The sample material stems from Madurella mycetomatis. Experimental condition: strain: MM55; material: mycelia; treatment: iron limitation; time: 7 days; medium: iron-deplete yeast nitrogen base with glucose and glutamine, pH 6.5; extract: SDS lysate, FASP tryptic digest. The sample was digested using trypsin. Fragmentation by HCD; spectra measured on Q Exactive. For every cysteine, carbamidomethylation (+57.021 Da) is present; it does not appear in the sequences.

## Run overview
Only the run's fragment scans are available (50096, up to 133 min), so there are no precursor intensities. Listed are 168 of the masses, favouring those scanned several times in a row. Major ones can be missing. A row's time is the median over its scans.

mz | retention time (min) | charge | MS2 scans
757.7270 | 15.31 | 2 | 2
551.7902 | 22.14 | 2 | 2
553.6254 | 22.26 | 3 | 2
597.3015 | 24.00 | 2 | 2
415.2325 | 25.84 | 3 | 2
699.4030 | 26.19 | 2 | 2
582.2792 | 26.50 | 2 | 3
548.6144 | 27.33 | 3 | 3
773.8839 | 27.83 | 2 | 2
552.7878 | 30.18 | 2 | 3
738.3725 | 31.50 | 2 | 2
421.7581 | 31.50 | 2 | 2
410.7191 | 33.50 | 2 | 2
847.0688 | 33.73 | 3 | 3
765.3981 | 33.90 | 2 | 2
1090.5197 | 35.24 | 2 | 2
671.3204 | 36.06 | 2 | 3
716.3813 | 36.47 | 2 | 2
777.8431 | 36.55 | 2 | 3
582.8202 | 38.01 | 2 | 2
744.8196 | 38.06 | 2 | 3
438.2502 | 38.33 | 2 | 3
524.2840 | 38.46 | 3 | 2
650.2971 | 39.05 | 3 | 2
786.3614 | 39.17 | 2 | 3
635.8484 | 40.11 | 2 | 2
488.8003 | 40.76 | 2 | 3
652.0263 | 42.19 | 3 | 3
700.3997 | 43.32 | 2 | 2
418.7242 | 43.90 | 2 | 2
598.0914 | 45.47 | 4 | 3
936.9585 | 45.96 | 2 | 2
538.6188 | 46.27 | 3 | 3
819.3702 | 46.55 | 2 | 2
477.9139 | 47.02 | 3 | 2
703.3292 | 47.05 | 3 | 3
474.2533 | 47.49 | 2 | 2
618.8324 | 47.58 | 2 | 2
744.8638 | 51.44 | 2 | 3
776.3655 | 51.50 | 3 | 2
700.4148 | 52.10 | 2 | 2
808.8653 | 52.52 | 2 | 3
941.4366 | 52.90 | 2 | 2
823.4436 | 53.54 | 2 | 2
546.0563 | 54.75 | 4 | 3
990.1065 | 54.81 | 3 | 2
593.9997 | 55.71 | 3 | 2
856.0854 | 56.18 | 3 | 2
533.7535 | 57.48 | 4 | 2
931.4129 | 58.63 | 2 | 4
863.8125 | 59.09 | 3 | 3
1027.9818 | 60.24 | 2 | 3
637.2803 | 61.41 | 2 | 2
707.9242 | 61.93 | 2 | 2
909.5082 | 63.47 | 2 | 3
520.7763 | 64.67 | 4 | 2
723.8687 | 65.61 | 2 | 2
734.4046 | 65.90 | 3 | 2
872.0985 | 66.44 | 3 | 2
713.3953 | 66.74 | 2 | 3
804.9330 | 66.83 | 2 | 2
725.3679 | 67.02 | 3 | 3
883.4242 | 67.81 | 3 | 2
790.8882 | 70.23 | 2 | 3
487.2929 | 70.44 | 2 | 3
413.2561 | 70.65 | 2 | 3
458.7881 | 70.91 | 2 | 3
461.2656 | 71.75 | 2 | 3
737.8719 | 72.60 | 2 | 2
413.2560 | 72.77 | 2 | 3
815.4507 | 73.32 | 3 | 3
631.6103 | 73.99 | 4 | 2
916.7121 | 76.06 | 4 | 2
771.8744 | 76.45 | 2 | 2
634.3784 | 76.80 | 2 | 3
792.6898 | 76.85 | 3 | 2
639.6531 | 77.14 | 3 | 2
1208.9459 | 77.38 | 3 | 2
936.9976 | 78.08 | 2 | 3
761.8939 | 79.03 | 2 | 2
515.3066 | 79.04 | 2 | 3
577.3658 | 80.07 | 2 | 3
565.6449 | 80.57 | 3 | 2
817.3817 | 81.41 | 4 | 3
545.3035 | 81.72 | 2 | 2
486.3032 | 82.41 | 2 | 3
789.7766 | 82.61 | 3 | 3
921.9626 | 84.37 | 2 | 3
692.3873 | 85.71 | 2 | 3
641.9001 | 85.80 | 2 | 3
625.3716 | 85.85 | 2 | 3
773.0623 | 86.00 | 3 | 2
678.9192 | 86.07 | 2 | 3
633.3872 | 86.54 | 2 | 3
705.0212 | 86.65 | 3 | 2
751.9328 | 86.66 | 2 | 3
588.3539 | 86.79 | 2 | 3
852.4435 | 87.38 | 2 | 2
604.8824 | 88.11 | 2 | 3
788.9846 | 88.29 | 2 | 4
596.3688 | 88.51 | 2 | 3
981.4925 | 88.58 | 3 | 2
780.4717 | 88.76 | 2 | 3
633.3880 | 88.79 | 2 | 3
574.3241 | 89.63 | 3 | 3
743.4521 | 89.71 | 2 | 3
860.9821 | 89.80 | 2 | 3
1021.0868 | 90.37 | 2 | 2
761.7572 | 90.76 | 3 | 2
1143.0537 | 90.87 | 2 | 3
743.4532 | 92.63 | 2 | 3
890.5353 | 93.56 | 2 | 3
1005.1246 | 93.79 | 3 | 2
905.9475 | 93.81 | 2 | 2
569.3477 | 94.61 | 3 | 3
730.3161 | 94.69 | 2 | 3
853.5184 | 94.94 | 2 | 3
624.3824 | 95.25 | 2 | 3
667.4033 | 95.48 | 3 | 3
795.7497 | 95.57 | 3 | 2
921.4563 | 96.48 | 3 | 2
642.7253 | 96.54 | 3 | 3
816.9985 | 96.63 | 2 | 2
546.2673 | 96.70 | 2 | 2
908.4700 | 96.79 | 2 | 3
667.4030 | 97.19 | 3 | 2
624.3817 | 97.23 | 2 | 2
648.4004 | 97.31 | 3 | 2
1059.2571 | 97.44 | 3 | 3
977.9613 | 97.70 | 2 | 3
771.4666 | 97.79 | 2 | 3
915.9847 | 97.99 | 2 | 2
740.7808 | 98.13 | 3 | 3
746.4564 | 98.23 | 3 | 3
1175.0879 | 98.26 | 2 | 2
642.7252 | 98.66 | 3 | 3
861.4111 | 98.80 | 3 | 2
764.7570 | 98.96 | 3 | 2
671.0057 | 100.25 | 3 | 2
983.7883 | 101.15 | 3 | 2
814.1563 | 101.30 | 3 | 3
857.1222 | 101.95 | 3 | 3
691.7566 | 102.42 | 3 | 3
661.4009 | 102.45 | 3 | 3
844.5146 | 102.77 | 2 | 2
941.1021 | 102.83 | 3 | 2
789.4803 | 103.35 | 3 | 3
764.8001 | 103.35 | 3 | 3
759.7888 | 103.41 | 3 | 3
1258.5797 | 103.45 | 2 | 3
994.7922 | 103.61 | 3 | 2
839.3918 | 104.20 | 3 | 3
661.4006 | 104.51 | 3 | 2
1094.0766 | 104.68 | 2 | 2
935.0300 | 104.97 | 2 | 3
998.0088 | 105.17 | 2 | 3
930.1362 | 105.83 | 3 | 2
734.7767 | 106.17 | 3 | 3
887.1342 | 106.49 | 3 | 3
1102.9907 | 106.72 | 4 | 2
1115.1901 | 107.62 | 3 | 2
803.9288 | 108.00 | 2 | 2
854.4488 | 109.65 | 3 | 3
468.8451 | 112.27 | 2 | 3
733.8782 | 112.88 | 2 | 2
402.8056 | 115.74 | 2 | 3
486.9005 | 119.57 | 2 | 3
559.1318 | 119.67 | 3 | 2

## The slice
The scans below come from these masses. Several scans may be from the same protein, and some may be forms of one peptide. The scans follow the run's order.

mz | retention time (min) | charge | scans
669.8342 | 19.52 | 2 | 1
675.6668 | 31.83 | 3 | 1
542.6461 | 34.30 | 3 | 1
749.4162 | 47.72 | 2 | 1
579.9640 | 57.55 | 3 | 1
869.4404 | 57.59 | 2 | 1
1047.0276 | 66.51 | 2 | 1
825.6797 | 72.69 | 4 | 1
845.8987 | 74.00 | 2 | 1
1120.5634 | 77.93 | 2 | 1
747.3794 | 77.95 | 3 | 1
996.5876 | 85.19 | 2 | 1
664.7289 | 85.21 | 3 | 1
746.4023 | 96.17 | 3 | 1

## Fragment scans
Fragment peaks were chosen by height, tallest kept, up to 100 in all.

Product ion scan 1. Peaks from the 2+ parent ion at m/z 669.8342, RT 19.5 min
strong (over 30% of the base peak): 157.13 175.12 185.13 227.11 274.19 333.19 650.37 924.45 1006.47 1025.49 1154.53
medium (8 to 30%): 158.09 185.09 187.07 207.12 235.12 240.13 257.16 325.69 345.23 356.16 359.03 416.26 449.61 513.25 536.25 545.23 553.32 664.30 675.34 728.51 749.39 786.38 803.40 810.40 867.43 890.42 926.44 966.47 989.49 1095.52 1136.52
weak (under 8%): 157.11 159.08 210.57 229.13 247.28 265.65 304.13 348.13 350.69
Proposed sequence: AIETGGCPHAAVR (99%)
What each peak is: 650.37 y6, 157.13 a2, 924.45 y9, 1154.53 y11, 175.12 y1, 274.19 y2, 1025.49 y10, 185.13 b2, 867.43 y8, 1136.52 y11-H2O, 235.12 int. PH, 158.09 y1-NH3, 345.23 y3, 416.26 y4, 513.25 y10++, 553.32 y5, 810.40 y7, 325.69 y6++, 257.16 y2-NH3, 207.12 int. PH-CO, 159.08 int. TG, 157.11 y1-H2O

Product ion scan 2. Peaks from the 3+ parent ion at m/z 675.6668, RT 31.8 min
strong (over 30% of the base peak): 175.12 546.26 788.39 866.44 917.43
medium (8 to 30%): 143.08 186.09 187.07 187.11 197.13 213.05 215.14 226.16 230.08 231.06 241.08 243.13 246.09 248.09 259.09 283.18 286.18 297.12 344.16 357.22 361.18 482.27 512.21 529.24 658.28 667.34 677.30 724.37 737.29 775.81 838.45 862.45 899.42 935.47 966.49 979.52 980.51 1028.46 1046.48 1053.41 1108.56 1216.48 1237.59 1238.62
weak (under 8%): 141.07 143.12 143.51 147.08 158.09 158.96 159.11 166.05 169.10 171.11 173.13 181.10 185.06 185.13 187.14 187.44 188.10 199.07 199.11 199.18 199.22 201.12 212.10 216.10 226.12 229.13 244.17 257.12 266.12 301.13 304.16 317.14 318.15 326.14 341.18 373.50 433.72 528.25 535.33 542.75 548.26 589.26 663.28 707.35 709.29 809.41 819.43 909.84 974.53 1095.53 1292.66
Proposed sequence: AAGGPKPTEGLEELEGQGER (99%)
What each peak is: 546.26 y5, 866.44 b10, 788.39 y7, 175.12 y1, 917.43 y8, 226.16 int. PK, 361.18 y3, 1046.48 y9, 979.52 b11, 215.14 int. LE-CO, 243.13 int. LE, 1237.59 b13, 143.08 b2, 899.42 y8-H2O, 1108.56 b12, 482.27 b6, 259.09 int. EE, 344.16 y3-NH3, 241.08 int. EE-H2O, 283.18 int. GPK, 667.34 b14-NH3++, 529.24 y5-NH3, 187.07 int. EG, 1028.46 y9-H2O, 186.09 int. GQ, 658.28 y6-NH3, 158.09 y1-NH3, 809.41 b9, 171.11 int. GL, 433.72 b10++, 304.16 y2, 143.12 int. GL-CO, 528.25 y5-H2O, 199.11 int. PT, 257.12 b4, 181.10 y3++, 212.10 int. GGP, 229.13 a4

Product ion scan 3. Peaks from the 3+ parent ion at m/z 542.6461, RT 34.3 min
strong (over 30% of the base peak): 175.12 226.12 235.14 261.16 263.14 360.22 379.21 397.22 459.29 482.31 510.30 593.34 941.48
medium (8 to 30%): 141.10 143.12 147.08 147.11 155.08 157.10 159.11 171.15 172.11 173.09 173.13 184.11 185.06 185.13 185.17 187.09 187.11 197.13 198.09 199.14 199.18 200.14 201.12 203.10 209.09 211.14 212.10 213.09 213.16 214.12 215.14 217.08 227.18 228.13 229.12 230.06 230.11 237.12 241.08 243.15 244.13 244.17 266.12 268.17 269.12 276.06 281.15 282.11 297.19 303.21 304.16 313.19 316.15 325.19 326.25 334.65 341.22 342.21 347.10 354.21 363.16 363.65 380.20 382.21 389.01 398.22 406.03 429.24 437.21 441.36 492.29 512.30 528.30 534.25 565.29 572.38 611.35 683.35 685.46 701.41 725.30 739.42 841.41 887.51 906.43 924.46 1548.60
Proposed sequence: KGGPGITQSDLLVVNK (99%)
What each peak is: 510.30 b6, 261.16 y2, 360.22 y3, 397.22 b5, 941.48 b10, 459.29 y4, 226.12 b3-NH3, 482.31 a6, 593.34 b7-H2O, 379.21 b5-H2O, 244.13 y2-NH3, 572.38 y5, 147.11 y1, 611.35 b7, 212.10 int. GGP, 269.12 int. GGPG, 316.15 int. SDL, 342.21 int. DLL, 313.19 int. VVN, 325.19 int. GPGI, 492.29 b6-H2O, 429.24 int. SDLL, 685.46 y6, 268.17 int. PGI, 887.51 y8, 243.15 b3, 739.42 b8

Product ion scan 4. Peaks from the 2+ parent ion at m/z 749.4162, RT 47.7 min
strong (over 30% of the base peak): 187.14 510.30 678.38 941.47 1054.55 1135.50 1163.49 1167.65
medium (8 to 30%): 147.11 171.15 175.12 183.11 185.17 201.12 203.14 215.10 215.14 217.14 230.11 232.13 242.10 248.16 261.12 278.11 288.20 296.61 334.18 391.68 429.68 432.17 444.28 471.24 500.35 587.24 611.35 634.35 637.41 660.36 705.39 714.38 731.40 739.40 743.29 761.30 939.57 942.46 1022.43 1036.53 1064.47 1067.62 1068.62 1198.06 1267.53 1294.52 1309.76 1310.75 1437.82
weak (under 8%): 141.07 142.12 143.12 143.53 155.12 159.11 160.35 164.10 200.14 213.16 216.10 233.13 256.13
Compared with scan 3, this peptide measures about 128.10 Da lighter. Shared peaks include that scan's b6, b7 and b10. Moved by the same mass: scan 3's y3 to 232.13 (y2 here), y5 to 444.28 (y4 here).
Proposed sequence: KGGPGITQSDLLVVN (99%)
What each peak is: 1054.55 b11, 941.47 b10, 510.30 b6, 1167.65 b12, 232.13 y2, 444.28 y4, 1036.53 b11-H2O, 432.17 int. TQSD, 611.35 b7, 739.40 b8, 471.24 b10++, 215.10 y2-NH3

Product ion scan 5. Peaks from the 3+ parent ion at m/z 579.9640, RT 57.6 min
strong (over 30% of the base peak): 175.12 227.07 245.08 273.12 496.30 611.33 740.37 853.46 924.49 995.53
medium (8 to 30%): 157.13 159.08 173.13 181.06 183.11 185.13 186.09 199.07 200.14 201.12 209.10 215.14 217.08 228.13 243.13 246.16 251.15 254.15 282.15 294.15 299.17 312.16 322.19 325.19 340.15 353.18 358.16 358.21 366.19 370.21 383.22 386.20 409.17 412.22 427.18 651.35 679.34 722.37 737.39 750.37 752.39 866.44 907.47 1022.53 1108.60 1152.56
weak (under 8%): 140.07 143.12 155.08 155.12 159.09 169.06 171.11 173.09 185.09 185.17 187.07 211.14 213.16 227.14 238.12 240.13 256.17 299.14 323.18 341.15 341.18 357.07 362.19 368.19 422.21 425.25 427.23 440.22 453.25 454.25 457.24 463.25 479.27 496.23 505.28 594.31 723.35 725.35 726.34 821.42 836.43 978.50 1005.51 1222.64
Proposed sequence: EDISANLAALEDLHAR (99%)
What each peak is: 924.49 y8, 995.53 y9, 496.30 y4, 740.37 y6, 853.46 y7, 611.33 y5, 245.08 b2, 273.12 int. SAN, 227.07 b2-H2O, 175.12 y1, 186.09 int. AN, 383.22 y3, 201.12 int. IS, 200.14 int. NL-CO, 299.17 int. ANL, 228.13 int. NL, 217.08 a2, 159.08 int. SA, 366.19 y3-NH3, 246.16 y2, 1108.60 y10, 157.13 int. LA-CO, 183.11 int. IS-H2O, 340.15 b3-H2O, 386.20 int. ISAN, 722.37 y6-H2O, 185.13 int. LA, 427.18 b4-H2O, 209.10 int. HA, 251.15 int. LH, 215.14 int. LE-CO, 173.13 int. IS-CO, 243.13 int. LE, 358.16 b3, 370.21 int. ANLA, 907.47 y8-NH3, 322.19 int. LHA, 836.43 y7-NH3, 978.50 y9-NH3, 427.23 y7++, 256.17 int. LAA, 725.35 b7-H2O, 594.31 y5-NH3, 479.27 y4-NH3, 1222.64 y11

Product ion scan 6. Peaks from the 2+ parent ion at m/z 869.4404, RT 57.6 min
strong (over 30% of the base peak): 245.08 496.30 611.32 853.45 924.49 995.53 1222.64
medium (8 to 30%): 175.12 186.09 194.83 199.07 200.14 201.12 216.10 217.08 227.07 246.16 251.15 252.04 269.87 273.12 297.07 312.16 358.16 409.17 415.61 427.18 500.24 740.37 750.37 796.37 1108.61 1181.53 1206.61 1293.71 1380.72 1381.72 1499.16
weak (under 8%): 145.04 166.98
Same neutral mass as scan 5, at another charge and at about the same time. Shared peaks include scan 5's y4, y5, y6, y7, y8, y9, y10 and y11.
Proposed sequence: EDISANLAALEDLHAR (99%)
What each peak is: 995.53 y9, 924.49 y8, 496.30 y4, 1222.64 y11, 245.08 b2, 853.45 y7, 611.32 y5, 740.37 y6, 1108.61 y10, 175.12 y1, 1381.72 y13 13C, 427.18 b4-H2O, 1380.72 y13, 796.37 b8-H2O, 227.07 b2-H2O, 201.12 int. IS, 273.12 int. SAN, 358.16 b3, 246.16 y2, 186.09 int. AN, 217.08 a2, 251.15 int. LH

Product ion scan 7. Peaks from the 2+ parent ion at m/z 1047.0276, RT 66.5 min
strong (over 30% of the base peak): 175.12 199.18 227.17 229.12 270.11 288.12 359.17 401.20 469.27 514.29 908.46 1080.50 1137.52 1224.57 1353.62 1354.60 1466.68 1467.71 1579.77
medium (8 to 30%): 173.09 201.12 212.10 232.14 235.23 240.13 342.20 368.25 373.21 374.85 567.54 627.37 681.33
Proposed sequence: ATDLLLIESGGDNLAANYSR (99%)
What each peak is: 1224.57 y12, 1353.62 y13, 1466.68 y14, 908.46 y8, 1137.52 y11, 1579.77 y15, 401.20 b4, 288.12 b3, 514.29 b5, 270.11 b3-H2O, 227.17 int. LL, 229.12 int. DL, 199.18 int. LL-CO, 175.12 y1, 1080.50 y10, 201.12 int. DL-CO, 681.33 y6, 627.37 b6, 373.21 a4, 342.20 int. DLL, 173.09 b2

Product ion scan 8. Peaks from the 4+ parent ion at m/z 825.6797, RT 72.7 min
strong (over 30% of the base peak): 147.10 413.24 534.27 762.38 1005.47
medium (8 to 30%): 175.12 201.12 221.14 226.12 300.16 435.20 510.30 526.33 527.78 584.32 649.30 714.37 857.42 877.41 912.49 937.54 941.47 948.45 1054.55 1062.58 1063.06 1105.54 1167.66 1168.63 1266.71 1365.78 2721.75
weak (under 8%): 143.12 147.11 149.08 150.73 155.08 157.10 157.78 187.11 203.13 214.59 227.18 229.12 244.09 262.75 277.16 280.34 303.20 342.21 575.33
Proposed sequence: KGGPGITQSDLLVVNKTDLADAVGADLDVMER at M+2 (85%)
What each peak is: 1005.47 y9, 534.27 y4, 762.38 y6, 877.41 y7, 649.30 y5, 1266.71 b13, 941.47 b10, 1054.55 b11, 175.12 y1, 1365.78 b14, 912.49 b18++, 510.30 b6, 300.16 int. DLA, 948.45 y8, 201.12 int. DL-CO, 584.32 b12++, 435.20 y3, 527.78 b11++, 226.12 b3-NH3, 244.09 int. GAD, 229.12 int. DL, 227.18 int. LL, 157.10 int. VG, 155.08 int. GP

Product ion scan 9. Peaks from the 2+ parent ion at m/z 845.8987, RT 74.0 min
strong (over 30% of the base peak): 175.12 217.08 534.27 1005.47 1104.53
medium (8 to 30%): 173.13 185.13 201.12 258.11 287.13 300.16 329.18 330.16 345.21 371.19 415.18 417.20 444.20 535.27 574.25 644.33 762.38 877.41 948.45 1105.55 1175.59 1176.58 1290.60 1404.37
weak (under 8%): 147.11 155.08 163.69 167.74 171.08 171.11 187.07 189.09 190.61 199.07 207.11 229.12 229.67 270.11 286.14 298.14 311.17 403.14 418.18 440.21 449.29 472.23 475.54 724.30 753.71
Proposed sequence: TDLADAVGADLDVMER (99%)
What each peak is: 1005.47 y9, 534.27 y4, 175.12 y1, 1104.53 y10, 217.08 b2, 201.12 int. DL-CO, 762.38 y6, 1290.60 y12, 300.16 int. DLA, 258.11 int. ADA, 948.45 y8, 415.18 int. DLAD, 877.41 y7, 371.19 int. LADA, 330.16 b3, 185.13 int. LA, 287.13 y2-NH3, 187.07 int. AD, 286.14 int. DAV, 418.18 y3-NH3, 171.11 int. AV, 229.12 int. DL, 189.09 a2, 199.07 b2-H2O

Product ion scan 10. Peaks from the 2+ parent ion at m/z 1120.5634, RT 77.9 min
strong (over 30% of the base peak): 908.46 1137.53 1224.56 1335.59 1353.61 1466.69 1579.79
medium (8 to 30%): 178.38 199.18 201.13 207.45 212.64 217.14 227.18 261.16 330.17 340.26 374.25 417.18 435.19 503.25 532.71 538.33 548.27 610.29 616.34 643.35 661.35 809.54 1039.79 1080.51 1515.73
Compared with scan 7, the neutral mass is about 147.07 Da heavier. The peaks in common include that scan's y8, y10, y11, y12, y13, y14 and y15. Moved by the same mass: scan 7's b3 to 435.19 (b4 here), b4 to 548.27 (b5 here), b5 to 661.35 (b6 here).
Proposed sequence: FATDLLLIESGGDNLAANYSR (99%)
What each peak is: 1353.61 y13, 1466.69 y14, 1224.56 y12, 1579.79 y15, 908.46 y8, 1137.53 y11, 1335.59 y13-H2O, 661.35 b6, 610.29 y5, 227.18 int. LL, 643.35 b6-H2O, 1080.51 y10, 435.19 b4, 330.17 int. TDL, 417.18 b4-H2O, 548.27 b5, 340.26 int. LLL, 199.18 int. LL-CO

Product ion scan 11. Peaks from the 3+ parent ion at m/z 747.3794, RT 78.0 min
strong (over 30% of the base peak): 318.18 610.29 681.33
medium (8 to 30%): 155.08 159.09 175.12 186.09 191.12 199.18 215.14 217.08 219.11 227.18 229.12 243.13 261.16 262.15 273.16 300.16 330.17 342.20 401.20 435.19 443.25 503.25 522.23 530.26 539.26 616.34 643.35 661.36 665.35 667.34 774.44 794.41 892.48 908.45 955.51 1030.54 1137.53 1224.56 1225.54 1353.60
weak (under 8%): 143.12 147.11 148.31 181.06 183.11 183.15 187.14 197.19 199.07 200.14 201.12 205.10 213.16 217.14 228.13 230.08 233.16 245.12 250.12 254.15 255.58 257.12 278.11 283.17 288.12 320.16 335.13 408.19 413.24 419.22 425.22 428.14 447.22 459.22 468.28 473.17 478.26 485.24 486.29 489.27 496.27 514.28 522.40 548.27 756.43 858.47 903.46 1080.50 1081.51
The same neutral mass as scan 10, in a different charge state and at about the same time. Recurring here: that scan's b5, b6, y5, y8, y10, y11, y12 and y13.
Proposed sequence: FATDLLLIESGGDNLAANYSR (99%)
What each peak is: 681.33 y6, 610.29 y5, 794.41 y7, 908.45 y8, 539.26 y4, 199.18 int. LL-CO, 191.12 a2, 1224.56 y12, 175.12 y1, 243.13 int. IE, 435.19 b4, 1137.53 y11, 330.17 int. TDL, 661.36 b6, 227.18 int. LL, 643.35 b6-H2O, 774.44 b7, 215.14 int. IE-CO, 1353.60 y13, 342.20 int. DLL, 530.26 b5-H2O, 262.15 y2, 229.12 int. DL, 401.20 int. ATDL, 186.09 int. AN, 522.23 y4-NH3, 217.08 int. TD, 443.25 int. TDLL, 219.11 b2, 199.07 int. TD-H2O, 1080.50 y10, 903.46 y17++, 548.27 b5, 245.12 y2-NH3, 230.08 int. DN, 320.16 b3, 756.43 b7-H2O, 200.14 int. NL-CO, 201.12 int. DL-CO, 257.12 int. AAN, 228.13 int. NL, 288.12 int. ATD, 250.12 int. NY-CO, 408.19 y3-NH3, 278.11 int. NY, 425.22 y3

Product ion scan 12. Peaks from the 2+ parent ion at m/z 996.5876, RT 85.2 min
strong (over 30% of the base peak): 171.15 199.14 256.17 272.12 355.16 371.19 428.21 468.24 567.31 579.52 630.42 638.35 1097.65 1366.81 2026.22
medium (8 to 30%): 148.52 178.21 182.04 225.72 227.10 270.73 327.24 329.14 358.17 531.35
Proposed sequence: VVGVDGVVAVPEQLVAITVK (90%)
What each peak is: 355.16 int. PEQ, 256.17 b3, 1097.65 y10, 567.31 int. PEQLV, 468.24 int. PEQL, 638.35 int. PEQLVA, 630.42 y6, 272.12 int. GVD, 1366.81 y13, 371.19 int. EQL, 171.15 a2, 199.14 b2, 531.35 y5, 329.14 int. GVDG

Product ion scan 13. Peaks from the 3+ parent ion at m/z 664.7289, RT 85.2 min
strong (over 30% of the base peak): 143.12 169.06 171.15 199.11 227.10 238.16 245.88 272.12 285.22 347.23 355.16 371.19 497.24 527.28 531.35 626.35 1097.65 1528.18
Proposed sequence: VVGVDGVVAVPEQLVAITVK (90%)
What each peak is: 1097.65 y10, 347.23 y3, 355.16 int. PEQ, 626.35 b7, 171.15 a2, 227.10 int. PE, 199.11 int. PE-CO, 527.28 b6, 531.35 y5, 371.19 int. EQL, 272.12 int. GVD, 238.16 b3-H2O

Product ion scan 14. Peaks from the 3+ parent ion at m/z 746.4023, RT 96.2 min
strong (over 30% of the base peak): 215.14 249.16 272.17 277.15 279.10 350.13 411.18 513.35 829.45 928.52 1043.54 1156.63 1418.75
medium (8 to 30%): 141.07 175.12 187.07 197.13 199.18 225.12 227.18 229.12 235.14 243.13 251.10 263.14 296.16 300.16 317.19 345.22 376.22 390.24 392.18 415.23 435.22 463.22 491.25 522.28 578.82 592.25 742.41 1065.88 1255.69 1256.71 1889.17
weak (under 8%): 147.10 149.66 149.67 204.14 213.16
Proposed sequence: ELADYIIYVIDVSGGDKIPR at M+1 (99%)
What each peak is: 215.14 a2, 1043.54 y10, 1156.63 y11, 928.52 y9, 829.45 y8, 513.35 y4, 411.18 b4-H2O, 277.15 int. YI, 249.16 int. YI-CO, 1418.75 y13, 272.17 y2, 279.10 int. DY, 350.13 int. ADY, 1255.69 y12, 742.41 y7, 235.14 int. YV-CO, 251.10 int. DY-CO, 263.14 int. YV, 243.13 b2, 376.22 int. IYV, 227.18 int. II, 390.24 int. YII, 296.16 b3-H2O, 415.23 y8++, 522.28 y10++, 175.12 y1, 392.18 int. DYI, 463.22 int. LADY, 592.25 b5, 491.25 int. YVID, 578.82 y11++, 199.18 int. II-CO, 300.16 int. LAD, 187.07 int. AD, 225.12 b2-H2O, 229.12 int. ID

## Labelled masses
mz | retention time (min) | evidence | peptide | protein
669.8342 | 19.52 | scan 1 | AIETGGCPHAAVR | Urease accessory protein G (A0A175WAA6)
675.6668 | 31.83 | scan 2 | AAGGPKPTEGLEELEGQGER | Urease accessory protein G (A0A175WAA6)
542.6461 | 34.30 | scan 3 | KGGPGITQSDLLVVNK | Urease accessory protein G (A0A175WAA6)
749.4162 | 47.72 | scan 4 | KGGPGITQSDLLVVN | Urease accessory protein G (A0A175WAA6)
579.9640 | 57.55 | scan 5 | EDISANLAALEDLHAR | Urease accessory protein G (A0A175WAA6)
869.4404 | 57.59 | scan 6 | EDISANLAALEDLHAR | Urease accessory protein G (A0A175WAA6)
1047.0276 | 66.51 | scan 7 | ATDLLLIESGGDNLAANYSR | Urease accessory protein G (A0A175WAA6)
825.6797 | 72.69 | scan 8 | KGGPGITQSDLLVVNKTDLADAVGADLDVMER at M+2 | Urease accessory protein G (A0A175WAA6)
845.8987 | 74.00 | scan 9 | TDLADAVGADLDVMER | Urease accessory protein G (A0A175WAA6)
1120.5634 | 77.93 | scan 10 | FATDLLLIESGGDNLAANYSR | Urease accessory protein G (A0A175WAA6)
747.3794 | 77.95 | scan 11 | FATDLLLIESGGDNLAANYSR | Urease accessory protein G (A0A175WAA6)
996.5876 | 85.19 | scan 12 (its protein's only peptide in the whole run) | VVGVDGVVAVPEQLVAITVK | arginine--tRNA ligase (A0A175WHD6) (rests on one peptide)
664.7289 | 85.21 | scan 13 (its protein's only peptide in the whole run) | VVGVDGVVAVPEQLVAITVK | arginine--tRNA ligase (A0A175WHD6) (rests on one peptide)
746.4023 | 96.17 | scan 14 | ELADYIIYVIDVSGGDKIPR at M+1 | Urease accessory protein G (A0A175WAA6)

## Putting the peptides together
- Scans 1, 2, 3, 4, 5, 6, 7, 8, 9, 10, 11 and 14: 10 peptides of Urease accessory protein G (MMYC01_202108, A0A175WAA6). These scans cover residues 113-214 and 258-277 of its 277 residues.